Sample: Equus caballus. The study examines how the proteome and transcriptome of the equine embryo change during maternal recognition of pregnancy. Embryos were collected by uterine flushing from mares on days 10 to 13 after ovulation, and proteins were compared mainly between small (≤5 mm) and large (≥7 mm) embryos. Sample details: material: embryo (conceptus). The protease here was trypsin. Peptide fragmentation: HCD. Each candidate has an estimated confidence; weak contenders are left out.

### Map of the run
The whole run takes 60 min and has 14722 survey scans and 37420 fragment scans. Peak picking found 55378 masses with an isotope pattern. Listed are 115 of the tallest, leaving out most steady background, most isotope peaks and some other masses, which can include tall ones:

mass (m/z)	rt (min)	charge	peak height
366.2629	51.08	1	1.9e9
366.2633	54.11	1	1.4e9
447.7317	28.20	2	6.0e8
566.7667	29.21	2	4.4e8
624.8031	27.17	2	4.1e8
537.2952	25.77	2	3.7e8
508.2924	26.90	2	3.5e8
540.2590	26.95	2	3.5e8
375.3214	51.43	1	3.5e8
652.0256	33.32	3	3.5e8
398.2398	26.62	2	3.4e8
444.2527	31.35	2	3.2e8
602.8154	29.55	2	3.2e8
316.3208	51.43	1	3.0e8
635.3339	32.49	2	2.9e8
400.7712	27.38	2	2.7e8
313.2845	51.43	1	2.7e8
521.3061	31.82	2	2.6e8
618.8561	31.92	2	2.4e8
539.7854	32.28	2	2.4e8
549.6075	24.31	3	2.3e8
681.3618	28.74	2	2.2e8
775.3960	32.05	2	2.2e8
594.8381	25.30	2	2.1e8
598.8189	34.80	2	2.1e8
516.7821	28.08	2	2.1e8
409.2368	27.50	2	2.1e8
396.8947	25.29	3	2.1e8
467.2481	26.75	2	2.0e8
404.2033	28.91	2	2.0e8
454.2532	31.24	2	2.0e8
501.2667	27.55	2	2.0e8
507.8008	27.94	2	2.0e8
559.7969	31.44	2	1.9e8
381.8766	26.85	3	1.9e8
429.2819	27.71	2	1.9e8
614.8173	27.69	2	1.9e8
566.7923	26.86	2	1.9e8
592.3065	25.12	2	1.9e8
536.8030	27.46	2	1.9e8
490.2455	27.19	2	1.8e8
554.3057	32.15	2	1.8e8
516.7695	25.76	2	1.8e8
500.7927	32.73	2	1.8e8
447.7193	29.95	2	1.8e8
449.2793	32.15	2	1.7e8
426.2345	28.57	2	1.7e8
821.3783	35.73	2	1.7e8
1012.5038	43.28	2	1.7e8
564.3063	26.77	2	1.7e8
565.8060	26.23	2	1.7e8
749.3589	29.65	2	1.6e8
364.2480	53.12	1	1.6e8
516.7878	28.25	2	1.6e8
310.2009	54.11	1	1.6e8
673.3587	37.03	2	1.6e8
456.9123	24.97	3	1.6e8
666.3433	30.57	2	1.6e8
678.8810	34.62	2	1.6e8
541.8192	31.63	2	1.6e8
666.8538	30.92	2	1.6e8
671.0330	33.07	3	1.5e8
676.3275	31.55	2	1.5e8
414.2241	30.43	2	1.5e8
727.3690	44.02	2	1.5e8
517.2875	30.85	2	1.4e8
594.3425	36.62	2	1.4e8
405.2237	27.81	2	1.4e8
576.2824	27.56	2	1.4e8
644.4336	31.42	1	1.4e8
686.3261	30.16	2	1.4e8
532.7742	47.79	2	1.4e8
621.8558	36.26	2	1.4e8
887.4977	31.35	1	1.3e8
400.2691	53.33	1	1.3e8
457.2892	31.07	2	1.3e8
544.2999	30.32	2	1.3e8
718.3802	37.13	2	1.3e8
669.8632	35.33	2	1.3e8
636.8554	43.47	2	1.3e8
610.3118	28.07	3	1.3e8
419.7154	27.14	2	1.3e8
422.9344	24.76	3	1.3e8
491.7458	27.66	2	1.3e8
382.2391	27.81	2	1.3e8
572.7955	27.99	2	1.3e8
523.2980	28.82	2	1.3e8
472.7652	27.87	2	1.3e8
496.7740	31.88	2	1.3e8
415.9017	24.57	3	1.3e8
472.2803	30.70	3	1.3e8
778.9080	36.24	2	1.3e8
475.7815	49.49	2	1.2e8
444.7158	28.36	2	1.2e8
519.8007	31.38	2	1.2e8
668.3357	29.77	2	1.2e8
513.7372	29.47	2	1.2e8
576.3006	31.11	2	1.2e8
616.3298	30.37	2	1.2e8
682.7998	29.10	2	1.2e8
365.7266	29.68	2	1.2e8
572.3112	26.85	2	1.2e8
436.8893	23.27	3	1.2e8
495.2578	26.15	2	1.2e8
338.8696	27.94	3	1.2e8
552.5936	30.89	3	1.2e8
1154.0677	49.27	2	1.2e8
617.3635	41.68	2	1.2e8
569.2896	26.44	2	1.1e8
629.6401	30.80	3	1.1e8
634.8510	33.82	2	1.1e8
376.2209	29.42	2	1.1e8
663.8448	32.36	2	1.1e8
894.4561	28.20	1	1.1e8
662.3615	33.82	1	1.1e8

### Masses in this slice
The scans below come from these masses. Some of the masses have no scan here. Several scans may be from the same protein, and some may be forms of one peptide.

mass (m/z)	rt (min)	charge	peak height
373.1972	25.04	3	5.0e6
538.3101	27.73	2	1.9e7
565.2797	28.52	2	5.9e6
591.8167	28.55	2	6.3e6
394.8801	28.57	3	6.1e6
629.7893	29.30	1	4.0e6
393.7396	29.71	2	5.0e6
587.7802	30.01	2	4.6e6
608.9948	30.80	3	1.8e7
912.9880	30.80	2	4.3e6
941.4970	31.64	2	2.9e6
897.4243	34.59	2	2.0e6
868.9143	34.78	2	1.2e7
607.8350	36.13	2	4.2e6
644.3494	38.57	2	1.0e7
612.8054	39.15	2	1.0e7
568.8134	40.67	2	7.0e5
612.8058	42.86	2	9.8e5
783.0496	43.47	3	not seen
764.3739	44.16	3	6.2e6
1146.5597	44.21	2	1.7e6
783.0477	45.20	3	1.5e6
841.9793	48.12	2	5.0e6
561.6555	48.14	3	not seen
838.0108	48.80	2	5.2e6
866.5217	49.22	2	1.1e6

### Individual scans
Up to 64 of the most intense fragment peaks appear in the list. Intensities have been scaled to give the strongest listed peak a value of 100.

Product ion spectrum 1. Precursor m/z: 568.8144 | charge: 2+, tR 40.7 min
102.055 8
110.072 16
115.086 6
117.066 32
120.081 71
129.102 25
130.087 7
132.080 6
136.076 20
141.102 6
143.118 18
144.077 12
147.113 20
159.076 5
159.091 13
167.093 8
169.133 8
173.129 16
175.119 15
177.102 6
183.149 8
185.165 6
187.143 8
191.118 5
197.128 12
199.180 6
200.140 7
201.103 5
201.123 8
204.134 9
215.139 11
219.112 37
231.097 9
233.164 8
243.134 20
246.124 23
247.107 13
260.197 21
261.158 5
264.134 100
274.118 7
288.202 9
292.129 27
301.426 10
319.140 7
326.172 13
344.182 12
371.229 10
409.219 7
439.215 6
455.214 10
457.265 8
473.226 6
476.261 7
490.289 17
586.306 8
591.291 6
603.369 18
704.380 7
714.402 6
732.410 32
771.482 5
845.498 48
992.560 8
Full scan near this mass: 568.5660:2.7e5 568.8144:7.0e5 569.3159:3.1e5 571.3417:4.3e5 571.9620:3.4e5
Leading candidate: [+57.0215]-SFLELTELK
Estimated confidence: likely
Source protein: V-type proton ATPase subunit a (ATP6V0A4, A0A9L0TBZ7), if the peptide is right
Assigned peaks: {"Imm-E": 102.055, "a1": 117.066, "Imm-F": 120.081, "y1-H2O": 129.102, "y1-NH3": 130.087, "y1": 147.113, "internal LT-CO": 187.143, "internal LT-H2O": 197.128, "internal LT": 215.139, "internal TE": 231.097, "internal FL-CO": 233.164, "internal LE": 243.134, "y2": 260.197, "internal FL": 261.158, "a2": 264.134, "b2-H2O": 274.118, "b2": 292.129, "internal ELT-H2O": 326.172, "internal ELT": 344.182, "y3-H2O": 371.229, "internal LELT": 457.265, "internal ELTE": 473.226, "y4": 490.289, "y5": 603.369, "y6-H2O": 714.402, "y6": 732.410, "y7": 845.498, "y8": 992.560}

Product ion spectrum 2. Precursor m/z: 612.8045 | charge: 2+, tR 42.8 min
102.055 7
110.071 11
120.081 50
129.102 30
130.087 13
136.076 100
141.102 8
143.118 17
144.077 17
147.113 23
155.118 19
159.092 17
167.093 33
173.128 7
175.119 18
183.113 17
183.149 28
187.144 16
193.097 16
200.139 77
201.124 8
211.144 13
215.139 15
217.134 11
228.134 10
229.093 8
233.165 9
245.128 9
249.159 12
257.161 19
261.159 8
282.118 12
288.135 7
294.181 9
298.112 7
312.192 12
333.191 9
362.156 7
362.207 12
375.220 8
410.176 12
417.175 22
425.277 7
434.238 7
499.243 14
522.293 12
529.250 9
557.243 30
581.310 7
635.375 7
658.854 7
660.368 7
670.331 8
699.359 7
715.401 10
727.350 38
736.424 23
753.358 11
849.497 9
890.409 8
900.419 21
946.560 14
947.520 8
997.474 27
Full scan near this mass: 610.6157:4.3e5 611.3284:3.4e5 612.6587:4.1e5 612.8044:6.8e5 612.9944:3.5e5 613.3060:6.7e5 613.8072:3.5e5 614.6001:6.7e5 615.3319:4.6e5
Leading candidate: NLPFD[+57.0215]FTWK
Estimated confidence: probable
Source protein: Heterogeneous nuclear ribonucleoprotein M (HNRNPM, A0A9L0T5R9)
Assigned peaks: {"Imm-F": 120.081, "y1-H2O": 129.102, "y1-NH3": 130.087, "y1": 147.113, "Imm-W": 159.092, "a2": 200.139, "b2": 228.134, "y2": 333.191, "internal PFD[+57.0215]": 417.175, "y3": 434.238, "y7²⁺": 499.243, "y4": 581.310, "y5": 753.358, "y6": 900.419, "y7": 997.474}

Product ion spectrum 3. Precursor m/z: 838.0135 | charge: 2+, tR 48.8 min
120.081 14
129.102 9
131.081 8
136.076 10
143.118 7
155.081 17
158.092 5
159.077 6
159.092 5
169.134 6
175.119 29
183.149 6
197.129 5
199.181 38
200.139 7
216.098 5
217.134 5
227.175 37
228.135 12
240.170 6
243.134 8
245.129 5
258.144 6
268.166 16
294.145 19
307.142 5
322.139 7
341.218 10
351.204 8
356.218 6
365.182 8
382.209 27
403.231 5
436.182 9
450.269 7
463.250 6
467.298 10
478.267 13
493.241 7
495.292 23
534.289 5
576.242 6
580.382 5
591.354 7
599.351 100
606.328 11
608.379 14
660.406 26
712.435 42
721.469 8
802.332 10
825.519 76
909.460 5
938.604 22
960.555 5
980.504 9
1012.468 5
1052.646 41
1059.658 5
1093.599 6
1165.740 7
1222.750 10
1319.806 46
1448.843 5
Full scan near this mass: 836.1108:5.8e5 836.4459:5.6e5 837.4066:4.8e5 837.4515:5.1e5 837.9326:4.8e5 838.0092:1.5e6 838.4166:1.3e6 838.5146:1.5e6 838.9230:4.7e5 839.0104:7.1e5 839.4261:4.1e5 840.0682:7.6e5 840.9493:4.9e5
Leading candidate: ILEPGLNILIPVLDR
Estimated confidence: confident
Source protein: Stomatin-like protein 2, mitochondrial (STOML2, F6R2L2)
Assigned peaks: {"internal PG": 155.081, "y1-NH3": 158.092, "internal PV-CO": 169.134, "y1": 175.119, "internal PV": 197.129, "a2": 199.181, "internal LN-CO": 200.139, "b2": 227.175, "internal LN": 228.135, "internal LE": 243.134, "internal PGL": 268.166, "internal LNI": 341.218, "b3": 356.218, "internal PGLN": 382.209, "y3": 403.231, "internal PGLNI": 495.292, "y5": 599.351, "internal PGLNIL": 608.379, "y12²⁺": 660.406, "y6": 712.435, "y7": 825.519, "y8": 938.604, "y9": 1052.646, "y10": 1165.740, "y11": 1222.750, "y12": 1319.806, "y13": 1448.843}

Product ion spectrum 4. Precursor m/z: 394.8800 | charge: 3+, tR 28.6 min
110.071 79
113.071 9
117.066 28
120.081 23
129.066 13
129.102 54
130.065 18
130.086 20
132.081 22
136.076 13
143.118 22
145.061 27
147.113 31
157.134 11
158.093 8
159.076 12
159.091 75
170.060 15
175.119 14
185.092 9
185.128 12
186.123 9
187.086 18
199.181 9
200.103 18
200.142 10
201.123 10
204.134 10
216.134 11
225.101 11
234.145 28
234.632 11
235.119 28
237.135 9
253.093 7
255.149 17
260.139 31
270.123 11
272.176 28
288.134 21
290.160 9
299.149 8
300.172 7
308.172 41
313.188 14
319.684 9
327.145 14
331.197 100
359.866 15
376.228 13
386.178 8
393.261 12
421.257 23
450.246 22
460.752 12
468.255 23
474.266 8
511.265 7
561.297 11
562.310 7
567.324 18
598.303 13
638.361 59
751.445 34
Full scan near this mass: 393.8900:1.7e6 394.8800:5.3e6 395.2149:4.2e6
Leading candidate: SGTWLAVHPSK
Estimated confidence: confident
Source protein: Sushi domain containing 2 (SUSD2, F6QE14)
Assigned peaks: {"Imm-H": 110.071, "a2": 117.066, "y1-H2O": 129.102, "y1-NH3": 130.086, "b2": 145.061, "y1": 147.113, "internal LA-CO": 157.134, "internal GT": 159.076, "Imm-W": 159.091, "internal PS": 185.092, "internal LA": 185.128, "y2-H2O": 216.134, "y2": 234.145, "y4²⁺": 234.632, "internal HP": 235.119, "internal VH": 237.135, "internal TW-CO": 260.139, "internal TW-H2O": 270.123, "internal WL-CO": 272.176, "internal TW": 288.134, "internal WL": 300.172, "internal AVH": 308.172, "y3-H2O": 313.188, "y6²⁺": 319.684, "y3": 331.197, "y7²⁺": 376.228, "internal LAVH": 421.257, "y4-H2O": 450.246, "y8-NH3²⁺": 460.752, "y4": 468.255, "y5": 567.324, "b6-H2O": 598.303, "y6": 638.361, "y7": 751.445}

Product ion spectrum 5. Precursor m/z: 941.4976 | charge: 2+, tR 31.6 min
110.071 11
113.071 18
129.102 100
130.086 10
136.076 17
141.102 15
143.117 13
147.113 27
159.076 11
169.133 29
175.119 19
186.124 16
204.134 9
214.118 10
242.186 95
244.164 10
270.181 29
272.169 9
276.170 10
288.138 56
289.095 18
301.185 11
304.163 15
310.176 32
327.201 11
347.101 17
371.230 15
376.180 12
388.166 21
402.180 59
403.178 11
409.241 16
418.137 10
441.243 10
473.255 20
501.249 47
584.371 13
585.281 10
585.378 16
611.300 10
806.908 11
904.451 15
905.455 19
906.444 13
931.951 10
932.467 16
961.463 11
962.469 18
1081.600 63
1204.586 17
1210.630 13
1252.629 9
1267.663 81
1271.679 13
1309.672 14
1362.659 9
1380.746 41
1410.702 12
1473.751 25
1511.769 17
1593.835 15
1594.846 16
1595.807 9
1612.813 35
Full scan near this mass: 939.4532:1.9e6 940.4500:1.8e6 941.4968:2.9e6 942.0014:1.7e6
Leading candidate: [+57.0215]-VITTTGSAIRVDSDVYK
Estimated confidence: likely
Source protein: Placenta-expressed transcript 1 protein (PLET1, A0A3Q2HZL6), if the peptide is right
Assigned peaks: {"a1": 129.102, "y1-NH3": 130.086, "Imm-Y": 136.076, "y1": 147.113, "a2": 242.186, "b2": 270.181, "y2": 310.176, "b3": 371.230, "y3": 409.241, "y5": 611.300, "y15²⁺": 806.908, "b12": 1271.679, "y12": 1309.672, "y13": 1410.702, "b14": 1473.751, "y14": 1511.769, "y15-NH3": 1595.807, "y15": 1612.813}

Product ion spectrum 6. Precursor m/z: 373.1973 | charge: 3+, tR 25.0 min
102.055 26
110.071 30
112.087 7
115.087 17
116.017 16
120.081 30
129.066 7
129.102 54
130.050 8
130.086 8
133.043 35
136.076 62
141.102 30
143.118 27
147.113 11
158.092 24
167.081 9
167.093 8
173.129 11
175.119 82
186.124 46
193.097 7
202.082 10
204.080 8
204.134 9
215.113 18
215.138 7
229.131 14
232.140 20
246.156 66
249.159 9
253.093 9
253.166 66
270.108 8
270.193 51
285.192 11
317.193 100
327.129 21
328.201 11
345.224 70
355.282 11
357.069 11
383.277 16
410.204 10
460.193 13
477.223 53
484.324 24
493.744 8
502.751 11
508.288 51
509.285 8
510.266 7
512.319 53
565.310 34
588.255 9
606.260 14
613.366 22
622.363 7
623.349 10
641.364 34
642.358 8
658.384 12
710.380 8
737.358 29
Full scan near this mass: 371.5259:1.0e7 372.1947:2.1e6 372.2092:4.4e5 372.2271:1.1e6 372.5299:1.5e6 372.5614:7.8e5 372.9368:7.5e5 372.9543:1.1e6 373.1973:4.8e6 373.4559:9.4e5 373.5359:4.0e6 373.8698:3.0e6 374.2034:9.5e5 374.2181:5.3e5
Leading candidate: LRIEEC[+57.0215]AAR
Estimated confidence: confident
Source protein: Methylmalonyl-CoA mutase, mitochondrial (K9KFE7)
Assigned peaks: {"Imm-E": 102.055, "Imm-R-NH3": 112.087, "Imm-C(cam)": 133.043, "y1-NH3": 158.092, "y1": 175.119, "y2-NH3": 229.131, "y2": 246.156, "b2-NH3": 253.166, "b2": 270.193, "y3": 317.193, "a3": 355.282, "b3": 383.277, "y4-NH3": 460.193, "y4": 477.223, "a4": 484.324, "y8-H2O²⁺": 493.744, "y8²⁺": 502.751, "b4": 512.319, "y5-H2O": 588.255, "y5": 606.260, "a5": 613.366, "b5-H2O": 623.349, "b5": 641.364}

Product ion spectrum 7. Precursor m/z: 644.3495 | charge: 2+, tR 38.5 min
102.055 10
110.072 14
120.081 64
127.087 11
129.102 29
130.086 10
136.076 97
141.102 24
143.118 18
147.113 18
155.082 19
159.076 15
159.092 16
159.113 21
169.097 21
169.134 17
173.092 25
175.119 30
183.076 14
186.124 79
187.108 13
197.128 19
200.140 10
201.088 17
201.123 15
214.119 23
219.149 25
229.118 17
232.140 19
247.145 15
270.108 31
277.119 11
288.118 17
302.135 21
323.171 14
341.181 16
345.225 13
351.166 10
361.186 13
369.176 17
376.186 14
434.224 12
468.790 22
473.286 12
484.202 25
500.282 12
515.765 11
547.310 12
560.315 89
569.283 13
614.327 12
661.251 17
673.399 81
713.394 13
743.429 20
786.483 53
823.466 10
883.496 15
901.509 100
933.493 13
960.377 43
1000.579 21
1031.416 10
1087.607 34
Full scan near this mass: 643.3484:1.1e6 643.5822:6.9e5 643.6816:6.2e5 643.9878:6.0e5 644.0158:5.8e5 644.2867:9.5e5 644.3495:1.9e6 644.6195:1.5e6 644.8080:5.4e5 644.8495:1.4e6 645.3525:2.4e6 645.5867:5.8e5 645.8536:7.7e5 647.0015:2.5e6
Leading candidate: EASVDLLSQIGR
Estimated confidence: confident
Source protein: Transmembrane protein 109 (TMEM132A, A0A5F5PZ82)
Assigned peaks: {"a1": 102.055, "internal AS": 159.076, "internal SV-CO": 159.113, "internal SV-H2O": 169.097, "a2": 173.092, "y1": 175.119, "b2-H2O": 183.076, "internal SV": 187.108, "b2": 201.088, "internal LS": 201.123, "internal DL": 229.118, "y2": 232.140, "b3-H2O": 270.108, "b3": 288.118, "internal SVD": 302.135, "y3": 345.225, "b4-H2O": 369.176, "y4": 473.286, "b5-H2O": 484.202, "y5": 560.315, "y6": 673.399, "y7": 786.483, "y8-H2O": 883.496, "y8": 901.509, "y9": 1000.579, "y10": 1087.607}

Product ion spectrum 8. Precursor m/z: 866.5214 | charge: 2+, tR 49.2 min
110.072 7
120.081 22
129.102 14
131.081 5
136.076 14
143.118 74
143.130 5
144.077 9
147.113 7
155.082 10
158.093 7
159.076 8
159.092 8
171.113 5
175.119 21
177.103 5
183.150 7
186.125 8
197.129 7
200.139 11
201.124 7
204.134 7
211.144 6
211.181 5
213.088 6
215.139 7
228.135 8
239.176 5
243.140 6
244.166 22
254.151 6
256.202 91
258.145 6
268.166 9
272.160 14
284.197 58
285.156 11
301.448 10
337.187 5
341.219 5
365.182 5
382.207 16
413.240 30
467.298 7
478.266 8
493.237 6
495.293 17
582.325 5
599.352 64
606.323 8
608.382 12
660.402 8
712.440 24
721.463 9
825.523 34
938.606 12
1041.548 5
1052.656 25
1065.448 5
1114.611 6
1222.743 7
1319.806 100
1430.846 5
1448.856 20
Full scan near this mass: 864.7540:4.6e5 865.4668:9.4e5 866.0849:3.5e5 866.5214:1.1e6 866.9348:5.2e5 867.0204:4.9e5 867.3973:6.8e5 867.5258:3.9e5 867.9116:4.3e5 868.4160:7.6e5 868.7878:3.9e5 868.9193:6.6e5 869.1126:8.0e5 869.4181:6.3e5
Against scan 3, this peptide measures about 57.02 Da heavier. Shared peaks include that scan's y6, y7, y8, y9, y11, y12, y12²⁺ and y13. Moved by the same mass: that scan's b2 to 284.197, b3 to 413.240.
Leading candidate: [+57.0215]-ILEPGLNILIPVLDR
Estimated confidence: probable
Source protein: Stomatin-like protein 2, mitochondrial (STOML2, F6R2L2)
Assigned peaks: {"a1": 143.118, "internal PG": 155.082, "y1-NH3": 158.093, "b1": 171.113, "y1": 175.119, "internal IP-CO": 183.150, "internal PV": 197.129, "internal LN-CO": 200.139, "internal IP": 211.144, "internal LN": 228.135, "a2": 256.202, "internal PGL": 268.166, "b2": 284.197, "internal GLN": 285.156, "internal LNI": 341.219, "internal PGLN": 382.207, "b3": 413.240, "internal PGLNI": 495.293, "y5-NH3": 582.325, "y5": 599.352, "internal PGLNIL": 608.382, "y12²⁺": 660.402, "y6": 712.440, "y7": 825.523, "y8": 938.606, "y9": 1052.656, "y11": 1222.743, "y12": 1319.806, "y13-H2O": 1430.846, "y13": 1448.856}

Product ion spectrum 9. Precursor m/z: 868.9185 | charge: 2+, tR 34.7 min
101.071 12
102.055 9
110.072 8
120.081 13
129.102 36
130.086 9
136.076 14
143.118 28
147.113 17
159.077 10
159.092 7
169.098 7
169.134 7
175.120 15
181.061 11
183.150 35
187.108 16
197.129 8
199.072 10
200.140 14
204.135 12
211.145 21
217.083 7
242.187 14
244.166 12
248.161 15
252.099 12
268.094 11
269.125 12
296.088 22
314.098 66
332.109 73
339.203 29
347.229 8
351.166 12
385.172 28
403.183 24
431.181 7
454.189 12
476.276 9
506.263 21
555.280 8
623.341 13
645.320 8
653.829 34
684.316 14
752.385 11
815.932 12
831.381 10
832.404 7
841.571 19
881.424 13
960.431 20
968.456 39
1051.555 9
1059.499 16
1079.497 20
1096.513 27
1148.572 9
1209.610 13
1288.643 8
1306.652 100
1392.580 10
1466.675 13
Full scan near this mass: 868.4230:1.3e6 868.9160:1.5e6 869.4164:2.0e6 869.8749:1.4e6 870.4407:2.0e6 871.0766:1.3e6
Leading candidate: ESDVPLQSEEFEVTK
Estimated confidence: confident
Source protein: Myeloid derived growth factor (DPP9, A0A5F5Q248)
Assigned peaks: {"Imm-Q": 101.071, "a1": 102.055, "Imm-F": 120.081, "y1-H2O": 129.102, "y1-NH3": 130.086, "y1": 147.113, "internal VP-CO": 169.134, "internal PL-CO": 183.150, "internal VP": 197.129, "b2-H2O": 199.072, "internal PL": 211.145, "b2": 217.083, "y2": 248.161, "b3-H2O": 314.098, "b3": 332.109, "internal PLQ": 339.203, "y3": 347.229, "a4": 403.183, "b4": 431.181, "y4": 476.276, "internal PLQSE": 555.280, "y5": 623.341, "y11-NH3²⁺": 645.320, "y11²⁺": 653.829, "internal PLQSEE": 684.316, "y6": 752.385, "y7": 881.424, "y8": 968.456, "y9-NH3": 1079.497, "y9": 1096.513, "y10": 1209.610, "y11-H2O": 1288.643, "y11": 1306.652}

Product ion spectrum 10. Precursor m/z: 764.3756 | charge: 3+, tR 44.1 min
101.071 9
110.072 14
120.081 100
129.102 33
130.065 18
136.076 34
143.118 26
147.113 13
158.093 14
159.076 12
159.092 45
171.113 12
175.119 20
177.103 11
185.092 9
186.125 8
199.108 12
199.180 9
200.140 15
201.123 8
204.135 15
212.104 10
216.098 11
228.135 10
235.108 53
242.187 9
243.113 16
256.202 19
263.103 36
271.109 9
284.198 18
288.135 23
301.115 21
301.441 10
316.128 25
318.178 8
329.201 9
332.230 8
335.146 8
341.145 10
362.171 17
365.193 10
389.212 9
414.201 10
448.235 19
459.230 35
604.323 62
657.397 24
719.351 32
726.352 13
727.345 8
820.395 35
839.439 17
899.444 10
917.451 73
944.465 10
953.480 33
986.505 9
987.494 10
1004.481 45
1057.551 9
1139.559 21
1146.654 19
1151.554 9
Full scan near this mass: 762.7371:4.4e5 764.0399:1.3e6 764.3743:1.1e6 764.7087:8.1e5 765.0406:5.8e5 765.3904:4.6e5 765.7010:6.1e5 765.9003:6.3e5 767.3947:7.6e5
Leading candidate: DFVVQHLNWFSPTDGVIC[+57.0215]R as its M+1 isotope
Estimated confidence: confident
Source protein: Sushi domain containing 2 (SUSD2, F6QE14)
Assigned peaks: {"Imm-Q": 101.071, "Imm-H": 110.072, "Imm-F": 120.081, "y1-NH3": 158.093, "Imm-W": 159.092, "internal PT-CO": 171.113, "y1": 175.119, "internal SP": 185.092, "internal PT": 199.108, "internal VQ-CO": 200.140, "internal VQ": 228.135, "a2": 235.108, "b2": 263.103, "y2": 335.146, "b3": 362.171, "internal VQH": 365.193, "y3": 448.235, "y8²⁺": 459.230, "y5": 604.323, "y6": 719.351, "b6": 726.352, "b12-NH3²⁺": 727.345, "y7": 820.395, "b7": 839.439, "y8-H2O": 899.444, "y8": 917.451, "b8": 953.480, "y9": 1004.481, "b9": 1139.559, "y10": 1151.554}

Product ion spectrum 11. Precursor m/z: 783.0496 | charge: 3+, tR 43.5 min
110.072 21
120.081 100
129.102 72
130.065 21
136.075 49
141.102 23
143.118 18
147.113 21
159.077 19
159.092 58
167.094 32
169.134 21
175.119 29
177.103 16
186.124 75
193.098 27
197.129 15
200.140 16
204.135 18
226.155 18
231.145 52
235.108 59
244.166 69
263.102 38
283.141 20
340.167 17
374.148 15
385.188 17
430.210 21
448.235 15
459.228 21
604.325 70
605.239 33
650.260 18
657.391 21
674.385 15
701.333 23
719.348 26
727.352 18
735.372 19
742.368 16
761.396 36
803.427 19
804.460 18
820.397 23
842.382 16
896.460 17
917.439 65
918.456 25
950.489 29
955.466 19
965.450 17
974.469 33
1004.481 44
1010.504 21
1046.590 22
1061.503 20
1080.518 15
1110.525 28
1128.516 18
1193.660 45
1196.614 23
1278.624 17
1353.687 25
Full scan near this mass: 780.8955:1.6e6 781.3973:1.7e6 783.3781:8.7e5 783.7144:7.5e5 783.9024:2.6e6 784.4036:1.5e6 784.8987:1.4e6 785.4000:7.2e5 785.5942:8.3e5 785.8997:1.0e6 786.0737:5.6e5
Leading candidate: DFVVQH[+57.0215]LNWFSPTDGVIC[+57.0215]R
Estimated confidence: likely
Source protein: Sushi domain containing 2 (SUSD2, F6QE14), if the peptide is right
Assigned peaks: {"Imm-H": 110.072, "Imm-F": 120.081, "Imm-W": 159.092, "y1": 175.119, "a2": 235.108, "b2": 263.102, "internal GVIC[+57.0215]": 430.210, "y3": 448.235, "y8²⁺": 459.228, "y5": 604.325, "y6-H2O": 701.333, "y6": 719.348, "y7": 820.397, "b7": 896.460, "y9": 1004.481, "b8": 1010.504}

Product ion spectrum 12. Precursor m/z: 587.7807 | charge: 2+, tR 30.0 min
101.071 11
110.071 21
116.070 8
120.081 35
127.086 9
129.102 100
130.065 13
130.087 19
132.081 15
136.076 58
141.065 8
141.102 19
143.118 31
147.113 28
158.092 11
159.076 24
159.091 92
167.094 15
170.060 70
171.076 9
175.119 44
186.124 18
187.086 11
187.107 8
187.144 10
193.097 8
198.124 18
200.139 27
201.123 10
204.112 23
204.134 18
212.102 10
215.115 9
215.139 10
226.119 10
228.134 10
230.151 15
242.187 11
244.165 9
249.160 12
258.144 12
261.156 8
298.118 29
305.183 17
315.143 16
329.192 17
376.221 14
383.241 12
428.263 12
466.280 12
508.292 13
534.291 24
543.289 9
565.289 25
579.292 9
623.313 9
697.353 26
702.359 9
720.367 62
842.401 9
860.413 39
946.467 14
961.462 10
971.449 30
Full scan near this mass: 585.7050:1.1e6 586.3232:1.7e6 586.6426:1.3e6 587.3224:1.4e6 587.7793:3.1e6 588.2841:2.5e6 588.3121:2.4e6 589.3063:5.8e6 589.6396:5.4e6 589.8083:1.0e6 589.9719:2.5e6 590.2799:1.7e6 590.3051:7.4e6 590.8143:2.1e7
Leading candidate: WQYYGTAGTK
Estimated confidence: confident
Source protein: Sushi domain containing 2 (SUSD2, F6QE14)
Assigned peaks: {"Imm-Q": 101.071, "y1-H2O": 129.102, "y1-NH3": 130.087, "Imm-Y": 136.076, "y1": 147.113, "Imm-W": 159.091, "y2-H2O": 230.151, "b2-NH3": 298.118, "y3": 305.183, "b2": 315.143, "y4": 376.221, "y6": 534.291, "y7": 697.353, "y8-H2O": 842.401, "y8": 860.413, "y9-NH3": 971.449}

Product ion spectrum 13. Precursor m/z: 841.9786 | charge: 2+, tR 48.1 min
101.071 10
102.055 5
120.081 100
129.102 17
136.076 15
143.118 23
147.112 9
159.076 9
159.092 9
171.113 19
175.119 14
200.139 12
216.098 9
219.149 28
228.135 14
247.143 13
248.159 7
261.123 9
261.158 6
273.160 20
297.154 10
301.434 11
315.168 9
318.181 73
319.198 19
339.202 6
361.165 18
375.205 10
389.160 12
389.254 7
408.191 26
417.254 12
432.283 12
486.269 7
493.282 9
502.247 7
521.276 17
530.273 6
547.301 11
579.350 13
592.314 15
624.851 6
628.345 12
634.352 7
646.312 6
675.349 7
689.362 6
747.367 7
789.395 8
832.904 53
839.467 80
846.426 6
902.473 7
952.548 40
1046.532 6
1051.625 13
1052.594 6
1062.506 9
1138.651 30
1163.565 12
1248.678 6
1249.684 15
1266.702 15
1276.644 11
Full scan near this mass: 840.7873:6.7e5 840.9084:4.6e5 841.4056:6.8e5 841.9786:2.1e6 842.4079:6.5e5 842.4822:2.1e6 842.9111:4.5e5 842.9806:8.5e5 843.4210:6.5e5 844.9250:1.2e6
Leading candidate: GIFVQSVLPYFIATK
Estimated confidence: confident
Source protein: Very-long-chain 3-oxoacyl-CoA reductase (HSD17B12, A0A9L0SMX9)
Assigned peaks: {"Imm-Q": 101.071, "Imm-F": 120.081, "y1-H2O": 129.102, "Imm-Y": 136.076, "a2": 143.118, "y1": 147.112, "b2": 171.113, "internal VQ-CO": 200.139, "internal QS": 216.098, "internal FV-CO": 219.149, "internal VQ": 228.135, "internal FV": 247.143, "y2": 248.159, "internal PY": 261.123, "internal IF": 261.158, "internal VQS-H2O": 297.154, "internal VQS": 315.168, "b3": 318.181, "y3": 319.198, "internal FVQ": 375.205, "a4": 389.254, "internal PYF": 408.191, "b4": 417.254, "y4": 432.283, "internal LPYF": 521.276, "y5": 579.350, "internal PYFIA": 592.314, "y11-H2O²⁺": 624.851, "y7": 839.467, "y8": 952.548, "y9": 1051.625, "y10": 1138.651, "y11-NH3": 1249.684, "y11": 1266.702}

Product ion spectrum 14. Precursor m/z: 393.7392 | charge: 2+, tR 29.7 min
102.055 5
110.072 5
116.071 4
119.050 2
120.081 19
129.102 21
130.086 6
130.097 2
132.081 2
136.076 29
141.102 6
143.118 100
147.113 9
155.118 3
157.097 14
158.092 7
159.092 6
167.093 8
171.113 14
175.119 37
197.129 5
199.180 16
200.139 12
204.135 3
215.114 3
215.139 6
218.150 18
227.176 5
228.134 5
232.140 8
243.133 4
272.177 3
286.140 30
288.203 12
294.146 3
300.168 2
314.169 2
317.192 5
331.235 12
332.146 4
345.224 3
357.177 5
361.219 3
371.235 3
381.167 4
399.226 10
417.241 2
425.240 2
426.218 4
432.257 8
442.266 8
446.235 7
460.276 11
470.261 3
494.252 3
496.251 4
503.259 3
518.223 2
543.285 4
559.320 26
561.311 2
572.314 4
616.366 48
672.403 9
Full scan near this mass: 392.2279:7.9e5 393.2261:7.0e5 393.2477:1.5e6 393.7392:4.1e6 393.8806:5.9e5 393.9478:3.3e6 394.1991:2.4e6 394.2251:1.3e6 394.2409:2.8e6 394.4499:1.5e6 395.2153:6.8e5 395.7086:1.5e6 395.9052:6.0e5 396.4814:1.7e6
Leading candidate: GLGVEIAK
Estimated confidence: probable
Assigned peaks: {"Imm-E": 102.055, "y1-H2O": 129.102, "y1-NH3": 130.086, "a2": 143.118, "y1": 147.113, "b2": 171.113, "a3": 200.139, "y2": 218.150, "b3": 228.134, "internal GVE": 286.140, "internal EIA": 314.169, "y3": 331.235, "internal LGVE": 399.226, "y4-H2O": 442.266, "y4": 460.276, "y6": 616.366}

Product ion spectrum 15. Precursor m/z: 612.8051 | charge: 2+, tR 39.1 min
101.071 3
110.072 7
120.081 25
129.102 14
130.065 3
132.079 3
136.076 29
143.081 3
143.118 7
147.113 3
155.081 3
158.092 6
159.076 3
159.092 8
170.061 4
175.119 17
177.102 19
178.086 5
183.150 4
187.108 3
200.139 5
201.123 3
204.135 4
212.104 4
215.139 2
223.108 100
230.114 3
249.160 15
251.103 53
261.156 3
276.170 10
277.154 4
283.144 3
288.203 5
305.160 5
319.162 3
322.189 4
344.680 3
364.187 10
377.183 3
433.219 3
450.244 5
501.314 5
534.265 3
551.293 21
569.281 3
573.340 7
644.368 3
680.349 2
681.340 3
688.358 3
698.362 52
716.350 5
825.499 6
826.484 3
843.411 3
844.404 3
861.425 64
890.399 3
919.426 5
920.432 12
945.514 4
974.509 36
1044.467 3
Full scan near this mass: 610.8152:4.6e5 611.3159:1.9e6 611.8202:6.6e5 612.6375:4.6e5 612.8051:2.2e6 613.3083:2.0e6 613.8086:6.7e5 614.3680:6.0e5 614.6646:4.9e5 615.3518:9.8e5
Leading candidate: SYLYFTQFR
Estimated confidence: confident
Source protein: Myeloid derived growth factor (DPP9, A0A5F5Q248)
Assigned peaks: {"Imm-Q": 101.071, "Imm-F": 120.081, "Imm-Y": 136.076, "y1-NH3": 158.092, "y1": 175.119, "internal TQ-H2O": 212.104, "a2": 223.108, "internal TQ": 230.114, "internal YL-CO": 249.160, "b2": 251.103, "internal YL": 277.154, "y2-NH3": 305.160, "y2": 322.189, "b3": 364.187, "internal FTQ": 377.183, "y3-NH3": 433.219, "y3": 450.244, "y4-NH3": 534.265, "y4": 551.293, "y5-H2O": 680.349, "y5-NH3": 681.340, "y5": 698.362, "y6-H2O": 843.411, "y6-NH3": 844.404, "y6": 861.425, "y7": 974.509}

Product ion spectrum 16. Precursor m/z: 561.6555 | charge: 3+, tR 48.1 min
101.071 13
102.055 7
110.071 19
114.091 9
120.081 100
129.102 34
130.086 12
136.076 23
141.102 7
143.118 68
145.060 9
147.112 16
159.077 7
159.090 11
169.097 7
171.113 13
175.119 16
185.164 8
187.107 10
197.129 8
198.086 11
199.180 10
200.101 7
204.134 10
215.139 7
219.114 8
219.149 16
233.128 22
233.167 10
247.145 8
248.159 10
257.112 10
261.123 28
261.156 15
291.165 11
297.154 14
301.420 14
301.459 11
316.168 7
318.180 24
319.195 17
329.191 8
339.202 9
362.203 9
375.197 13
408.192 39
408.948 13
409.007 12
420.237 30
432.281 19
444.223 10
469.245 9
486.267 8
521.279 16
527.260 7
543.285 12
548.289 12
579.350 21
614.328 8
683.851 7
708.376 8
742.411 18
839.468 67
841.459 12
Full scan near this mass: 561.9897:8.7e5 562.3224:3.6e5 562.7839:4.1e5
The same neutral mass as scan 13, in a different charge state and at about the same time. Shared peaks include that scan's b2, b3, y1, y2, y3, y4, y5 and y7.
Leading candidate: GIFVQSVLPYFIATK
Estimated confidence: confident
Source protein: Very-long-chain 3-oxoacyl-CoA reductase (HSD17B12, A0A9L0SMX9)
Assigned peaks: {"Imm-Q": 101.071, "Imm-F": 120.081, "y1-H2O": 129.102, "y1-NH3": 130.086, "Imm-Y": 136.076, "a2": 143.118, "y1": 147.112, "internal SV-H2O": 169.097, "b2": 171.113, "internal SV": 187.107, "internal FV-CO": 219.149, "internal PY-CO": 233.128, "internal FV": 247.145, "y2": 248.159, "internal PY": 261.123, "b3": 318.180, "y3": 319.195, "internal PYF": 408.192, "y7²⁺": 420.237, "y4": 432.281, "internal LPYF": 521.279, "y5": 579.350, "b6-H2O": 614.328, "y6": 742.411, "y7": 839.468}

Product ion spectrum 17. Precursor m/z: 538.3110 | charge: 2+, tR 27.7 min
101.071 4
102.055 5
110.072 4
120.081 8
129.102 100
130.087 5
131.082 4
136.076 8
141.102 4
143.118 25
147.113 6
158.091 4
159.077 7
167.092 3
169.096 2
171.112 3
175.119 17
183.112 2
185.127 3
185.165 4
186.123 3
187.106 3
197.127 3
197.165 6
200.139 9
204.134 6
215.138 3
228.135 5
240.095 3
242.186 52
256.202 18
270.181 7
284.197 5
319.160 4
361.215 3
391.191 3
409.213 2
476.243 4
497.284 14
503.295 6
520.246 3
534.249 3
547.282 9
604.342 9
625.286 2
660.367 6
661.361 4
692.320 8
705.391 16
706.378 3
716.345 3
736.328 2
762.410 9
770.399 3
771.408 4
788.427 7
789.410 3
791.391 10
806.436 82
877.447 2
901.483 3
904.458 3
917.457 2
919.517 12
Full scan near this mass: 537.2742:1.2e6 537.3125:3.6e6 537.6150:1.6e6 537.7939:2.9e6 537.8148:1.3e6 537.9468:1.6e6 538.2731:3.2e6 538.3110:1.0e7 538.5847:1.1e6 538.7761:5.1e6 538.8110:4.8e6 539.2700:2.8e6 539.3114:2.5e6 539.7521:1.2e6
Leading candidate: [+57.0215]-VITTTGSAIR
Estimated confidence: probable
Source protein: Placenta-expressed transcript 1 protein (PLET1, A0A3Q2HZL6)
Assigned peaks: {"a1": 129.102, "internal TG-CO": 131.082, "y1-NH3": 158.091, "internal TG": 159.077, "y1": 175.119, "internal AI": 185.127, "internal IT-H2O": 197.127, "internal IT": 215.138, "a2": 242.186, "b2": 270.181, "y5": 503.295, "y6": 604.342, "y7": 705.391, "b8-H2O": 770.399, "b8": 788.427, "y8-NH3": 789.410, "y8": 806.436, "y9": 919.517}

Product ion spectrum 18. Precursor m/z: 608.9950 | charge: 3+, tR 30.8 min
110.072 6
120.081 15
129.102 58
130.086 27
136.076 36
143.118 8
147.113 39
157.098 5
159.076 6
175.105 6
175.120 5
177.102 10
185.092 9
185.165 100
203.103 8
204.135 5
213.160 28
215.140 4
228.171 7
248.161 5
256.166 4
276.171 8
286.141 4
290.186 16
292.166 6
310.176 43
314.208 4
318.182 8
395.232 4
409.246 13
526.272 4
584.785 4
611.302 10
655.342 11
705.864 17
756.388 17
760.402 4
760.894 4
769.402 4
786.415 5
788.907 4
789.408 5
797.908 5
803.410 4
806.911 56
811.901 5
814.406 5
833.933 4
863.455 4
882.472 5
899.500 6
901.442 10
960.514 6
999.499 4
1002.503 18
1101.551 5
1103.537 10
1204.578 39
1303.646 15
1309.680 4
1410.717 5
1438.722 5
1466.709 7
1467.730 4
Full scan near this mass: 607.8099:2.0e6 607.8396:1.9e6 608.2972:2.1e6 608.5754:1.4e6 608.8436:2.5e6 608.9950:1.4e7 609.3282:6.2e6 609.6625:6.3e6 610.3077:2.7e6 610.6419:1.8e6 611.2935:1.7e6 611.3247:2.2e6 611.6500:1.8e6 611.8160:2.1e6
Leading candidate: VITTTGSAIRVDSDVYK
Estimated confidence: confident
Source protein: Placenta-expressed transcript 1 protein (PLET1, A0A3Q2HZL6)
Assigned peaks: {"y1-H2O": 129.102, "y1-NH3": 130.086, "Imm-Y": 136.076, "y1": 147.113, "internal TG": 159.076, "internal TT-H2O": 185.092, "a2": 185.165, "internal TT": 203.103, "b2": 213.160, "internal IT": 215.140, "y2-H2O": 292.166, "y2": 310.176, "b3": 314.208, "y3": 409.246, "y5": 611.302, "y12²⁺": 655.342, "y13²⁺": 705.864, "y14²⁺": 756.388, "y15-H2O²⁺": 797.908, "y15²⁺": 806.911, "y16²⁺": 863.455, "y12": 1309.680, "y13": 1410.717}

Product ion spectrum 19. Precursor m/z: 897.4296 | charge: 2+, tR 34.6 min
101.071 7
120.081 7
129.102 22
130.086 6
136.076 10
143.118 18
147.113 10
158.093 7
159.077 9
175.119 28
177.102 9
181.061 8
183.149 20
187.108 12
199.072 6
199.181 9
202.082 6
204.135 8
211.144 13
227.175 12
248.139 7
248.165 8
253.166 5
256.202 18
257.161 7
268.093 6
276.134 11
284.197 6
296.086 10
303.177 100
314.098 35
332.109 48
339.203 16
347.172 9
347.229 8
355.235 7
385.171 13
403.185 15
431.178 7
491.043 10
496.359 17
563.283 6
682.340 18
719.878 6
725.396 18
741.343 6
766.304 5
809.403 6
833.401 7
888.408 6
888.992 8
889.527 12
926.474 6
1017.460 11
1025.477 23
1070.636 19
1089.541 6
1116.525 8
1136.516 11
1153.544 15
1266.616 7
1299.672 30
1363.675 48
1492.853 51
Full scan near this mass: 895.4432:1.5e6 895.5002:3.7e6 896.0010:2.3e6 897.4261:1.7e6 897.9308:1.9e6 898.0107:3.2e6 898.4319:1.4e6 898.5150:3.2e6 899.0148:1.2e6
Leading candidate: ESDVPLQSEE[+57.0215]FEVTK
Estimated confidence: unlikely
Other candidates: ESDVPLQSEEFE[+57.0215]VTK (unlikely)
Source protein: Myeloid derived growth factor (DPP9, A0A5F5Q248), if the peptide is right
Assigned peaks (first sequence): {"Imm-Q": 101.071, "Imm-F": 120.081, "y1-H2O": 129.102, "y1-NH3": 130.086, "y1": 147.113, "b2-H2O": 199.072, "b3-H2O": 314.098, "b3": 332.109, "internal PLQ": 339.203, "y3": 347.229, "a4": 403.185, "b4": 431.178, "y11²⁺": 682.340, "internal PLQSEE[+57.0215]": 741.343, "y6": 809.403, "y8": 1025.477, "y9-NH3": 1136.516, "y9": 1153.544, "y10": 1266.616, "y11": 1363.675}

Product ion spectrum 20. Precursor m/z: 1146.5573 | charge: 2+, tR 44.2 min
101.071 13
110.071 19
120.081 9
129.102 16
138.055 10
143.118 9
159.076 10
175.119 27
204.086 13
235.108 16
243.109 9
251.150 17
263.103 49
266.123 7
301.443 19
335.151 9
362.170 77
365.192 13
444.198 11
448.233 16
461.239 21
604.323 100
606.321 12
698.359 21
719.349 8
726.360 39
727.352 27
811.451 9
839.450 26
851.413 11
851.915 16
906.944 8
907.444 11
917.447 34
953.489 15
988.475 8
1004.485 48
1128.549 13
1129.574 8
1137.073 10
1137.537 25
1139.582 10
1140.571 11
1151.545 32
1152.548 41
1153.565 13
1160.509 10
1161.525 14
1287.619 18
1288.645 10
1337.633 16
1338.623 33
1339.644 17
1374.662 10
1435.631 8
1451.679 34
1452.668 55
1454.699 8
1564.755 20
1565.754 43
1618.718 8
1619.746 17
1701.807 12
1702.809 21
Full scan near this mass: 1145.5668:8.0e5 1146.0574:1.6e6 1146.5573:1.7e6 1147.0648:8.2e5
Leading candidate: DFVVQHLNWFSPTDGVIC[+57.0215]R as its M+2 isotope
Estimated confidence: likely
Other candidates: DFVVQHLN[+0.9840]WFSPTDGVIC[+57.0215]R as its M+1 isotope (unlikely)
Source protein: Sushi domain containing 2 (SUSD2, F6QE14)
Assigned peaks (first sequence): {"Imm-Q": 101.071, "Imm-H": 110.071, "Imm-F": 120.081, "y1": 175.119, "a2": 235.108, "internal HL": 251.150, "b2": 263.103, "internal QH": 266.123, "y2": 335.151, "b3": 362.170, "internal VQH": 365.192, "y3": 448.233, "b4": 461.239, "y5": 604.323, "a6": 698.359, "y6": 719.349, "b6": 726.360, "b12-NH3²⁺": 727.352, "a7": 811.451, "b7": 839.450, "y14²⁺": 851.413, "y14²⁺ iso1": 851.915, "y8": 917.447, "b8": 953.489, "y9": 1004.485, "y10": 1151.545, "y10 iso1": 1152.548, "y11": 1337.633, "y12": 1451.679, "y13": 1564.755, "y13 iso1": 1565.754, "y14": 1701.807, "y14 iso1": 1702.809}

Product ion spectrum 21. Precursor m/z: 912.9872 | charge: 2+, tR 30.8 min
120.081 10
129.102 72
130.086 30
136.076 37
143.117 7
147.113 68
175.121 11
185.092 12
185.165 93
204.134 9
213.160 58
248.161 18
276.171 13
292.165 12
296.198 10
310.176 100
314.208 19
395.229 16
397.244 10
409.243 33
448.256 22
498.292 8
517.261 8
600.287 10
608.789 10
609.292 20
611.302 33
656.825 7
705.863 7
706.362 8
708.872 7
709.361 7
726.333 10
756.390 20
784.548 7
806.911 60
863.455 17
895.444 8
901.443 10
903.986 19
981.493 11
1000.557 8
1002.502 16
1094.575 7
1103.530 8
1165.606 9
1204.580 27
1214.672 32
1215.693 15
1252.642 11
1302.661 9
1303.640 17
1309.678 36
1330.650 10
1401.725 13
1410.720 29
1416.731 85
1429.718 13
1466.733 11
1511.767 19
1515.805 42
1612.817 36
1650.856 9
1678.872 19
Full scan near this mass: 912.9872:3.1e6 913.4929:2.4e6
Same neutral mass as scan 18, at another charge and at about the same time. Shared peaks include that scan's y3, y5, y12, y13, y13²⁺, y14²⁺, y15²⁺ and y16²⁺.
Leading candidate: VITTTGSAIRVDSDVYK
Estimated confidence: confident
Source protein: Placenta-expressed transcript 1 protein (PLET1, A0A3Q2HZL6)
Assigned peaks: {"y1-H2O": 129.102, "y1-NH3": 130.086, "Imm-Y": 136.076, "y1": 147.113, "a2": 185.165, "b2": 213.160, "y2-H2O": 292.165, "b3-H2O": 296.198, "y2": 310.176, "b3": 314.208, "b4-H2O": 397.244, "y3": 409.243, "b5-H2O": 498.292, "y5": 611.302, "y13²⁺": 705.863, "y13²⁺ iso1": 706.362, "b14²⁺": 708.872, "y6": 726.333, "y14²⁺": 756.390, "y15²⁺": 806.911, "y16²⁺": 863.455, "precursor-H2O²⁺": 903.986, "y8": 981.493, "y9": 1094.575, "y10": 1165.606, "b12": 1214.672, "y11": 1252.642, "y12": 1309.678, "y13": 1410.720, "b14": 1416.731, "y14": 1511.767, "b15": 1515.805, "y15": 1612.817, "b16": 1678.872}

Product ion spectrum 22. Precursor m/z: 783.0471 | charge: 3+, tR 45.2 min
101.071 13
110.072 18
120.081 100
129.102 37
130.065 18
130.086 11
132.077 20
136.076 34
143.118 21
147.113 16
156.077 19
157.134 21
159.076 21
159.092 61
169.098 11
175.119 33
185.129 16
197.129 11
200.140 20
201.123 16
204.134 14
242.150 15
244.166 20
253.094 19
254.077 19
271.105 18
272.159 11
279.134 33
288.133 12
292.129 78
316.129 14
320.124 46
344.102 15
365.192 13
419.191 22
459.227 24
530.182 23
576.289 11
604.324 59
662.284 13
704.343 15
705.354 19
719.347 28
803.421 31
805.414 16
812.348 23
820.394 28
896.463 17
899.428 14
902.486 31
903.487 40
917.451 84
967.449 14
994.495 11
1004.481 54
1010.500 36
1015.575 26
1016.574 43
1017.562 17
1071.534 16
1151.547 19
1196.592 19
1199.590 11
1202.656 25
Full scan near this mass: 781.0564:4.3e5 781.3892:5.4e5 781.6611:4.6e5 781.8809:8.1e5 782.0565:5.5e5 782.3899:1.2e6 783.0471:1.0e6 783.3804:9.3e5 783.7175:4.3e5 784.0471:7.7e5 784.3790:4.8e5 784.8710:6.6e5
Leading candidate: D[+57.0215]FVVQHLNWFSPTDGVIC[+57.0215]R
Estimated confidence: possible
Other candidates: [+57.0215]-DFVVQHLNWFSPTDGVIC[+57.0215]R (unlikely)
Source protein: Sushi domain containing 2 (SUSD2, F6QE14), if the peptide is right
Assigned peaks (first sequence): {"Imm-Q": 101.071, "Imm-H": 110.072, "Imm-F": 120.081, "Imm-W": 159.092, "y1": 175.119, "a2": 292.129, "b2": 320.124, "internal VQH": 365.192, "b3": 419.191, "y8²⁺": 459.227, "y5": 604.324, "y6": 719.347, "y7": 820.394, "b7": 896.463, "y8-H2O": 899.428, "y8": 917.451, "y9": 1004.481, "b8": 1010.500, "y10": 1151.547, "b9": 1196.592}

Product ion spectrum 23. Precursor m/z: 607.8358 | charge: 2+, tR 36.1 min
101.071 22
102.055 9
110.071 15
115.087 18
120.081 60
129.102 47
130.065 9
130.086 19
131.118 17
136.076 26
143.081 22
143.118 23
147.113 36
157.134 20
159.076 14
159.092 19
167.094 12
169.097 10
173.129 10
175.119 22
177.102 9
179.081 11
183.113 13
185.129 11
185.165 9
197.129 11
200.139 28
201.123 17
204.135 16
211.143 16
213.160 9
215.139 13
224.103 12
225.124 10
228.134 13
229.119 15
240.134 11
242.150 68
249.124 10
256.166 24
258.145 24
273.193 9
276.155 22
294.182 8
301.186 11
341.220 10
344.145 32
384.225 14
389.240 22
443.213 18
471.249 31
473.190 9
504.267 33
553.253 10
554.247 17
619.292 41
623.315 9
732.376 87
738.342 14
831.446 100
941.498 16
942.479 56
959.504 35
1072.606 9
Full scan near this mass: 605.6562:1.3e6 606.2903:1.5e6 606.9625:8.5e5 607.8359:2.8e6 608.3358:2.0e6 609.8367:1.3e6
Leading candidate: AAIQVLDDIEK
Estimated confidence: confident
Source protein: Methylmalonyl-CoA mutase, mitochondrial (K9KFE7)
Assigned peaks: {"Imm-Q": 101.071, "Imm-E": 102.055, "a2": 115.087, "y1-H2O": 129.102, "y1-NH3": 130.086, "b2": 143.081, "y1": 147.113, "internal AI-CO": 157.134, "internal AI": 185.129, "internal VL-CO": 185.165, "internal QV-CO": 200.139, "internal LD-CO": 201.123, "internal VL": 213.160, "internal QV": 228.134, "internal LD": 229.119, "internal IQ": 242.150, "b3": 256.166, "y2-H2O": 258.145, "y2": 276.155, "internal IQV": 341.220, "internal LDD": 344.145, "b4": 384.225, "y3": 389.240, "internal VLDD": 443.213, "y8-H2O²⁺": 471.249, "internal DDIE": 473.190, "y4": 504.267, "y5": 619.292, "y6": 732.376, "y7": 831.446, "y8-H2O": 941.498, "y8-NH3": 942.479, "y8": 959.504}

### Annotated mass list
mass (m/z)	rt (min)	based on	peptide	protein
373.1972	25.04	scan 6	LRIEEC[+57.0215]AAR	Methylmalonyl-CoA mutase, mitochondrial (K9KFE7)
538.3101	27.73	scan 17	[+57.0215]-VITTTGSAIR	PLET1
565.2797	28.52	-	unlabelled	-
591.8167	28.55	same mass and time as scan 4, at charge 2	SGTWLAVHPSK	SUSD2
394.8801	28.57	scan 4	SGTWLAVHPSK	SUSD2
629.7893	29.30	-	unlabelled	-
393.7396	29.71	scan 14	GLGVEIAK	-
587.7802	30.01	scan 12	WQYYGTAGTK	SUSD2
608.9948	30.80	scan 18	VITTTGSAIRVDSDVYK	PLET1
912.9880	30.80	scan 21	VITTTGSAIRVDSDVYK	PLET1
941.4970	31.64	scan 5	[+57.0215]-VITTTGSAIRVDSDVYK (uncertain)	PLET1, if the peptide is right
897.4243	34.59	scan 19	ESDVPLQSEE[+57.0215]FEVTK (only a guess)	DPP9, if the peptide is right
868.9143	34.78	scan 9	ESDVPLQSEEFEVTK	DPP9
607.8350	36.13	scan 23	AAIQVLDDIEK	Methylmalonyl-CoA mutase, mitochondrial (K9KFE7)
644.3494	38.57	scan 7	EASVDLLSQIGR	TMEM132A
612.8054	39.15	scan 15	SYLYFTQFR	DPP9
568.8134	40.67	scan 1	[+57.0215]-SFLELTELK (uncertain)	ATP6V0A4, if the peptide is right
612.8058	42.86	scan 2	NLPFD[+57.0215]FTWK	HNRNPM
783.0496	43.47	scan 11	DFVVQH[+57.0215]LNWFSPTDGVIC[+57.0215]R (uncertain)	SUSD2, if the peptide is right
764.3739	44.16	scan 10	DFVVQHLNWFSPTDGVIC[+57.0215]R as its M+1 isotope	SUSD2
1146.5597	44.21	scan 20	DFVVQHLNWFSPTDGVIC[+57.0215]R as its M+2 isotope (uncertain)	SUSD2
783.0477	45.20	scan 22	D[+57.0215]FVVQHLNWFSPTDGVIC[+57.0215]R (only a guess)	SUSD2, if the peptide is right
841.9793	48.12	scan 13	GIFVQSVLPYFIATK	HSD17B12
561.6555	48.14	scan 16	GIFVQSVLPYFIATK	HSD17B12
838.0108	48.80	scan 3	ILEPGLNILIPVLDR	STOML2
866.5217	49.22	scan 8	[+57.0215]-ILEPGLNILIPVLDR	STOML2

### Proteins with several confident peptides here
- Scans 4, 10, 12 and 20: 3 peptides of Sushi domain containing 2 (SUSD2, F6QE14). These scans cover residues 77-95, 140-150 and 165-174 of its 853 residues. Scans 11 and 22 may belong here too.
- Scans 6 and 23: 2 peptides of Methylmalonyl-CoA mutase, mitochondrial (K9KFE7). These scans cover residues 113-121 and 378-388 of its 397 residues.
- Scans 9 and 15: 2 peptides of Myeloid derived growth factor (DPP9, A0A5F5Q248). These scans cover residues 103-111 and 133-147 of its 461 residues. Scan 19 may belong here too.
- Scans 17, 18 and 21: 2 peptides of Placenta-expressed transcript 1 protein (PLET1, A0A3Q2HZL6). These scans cover residues 39-55 of its 240 residues. Scan 5 may belong here too.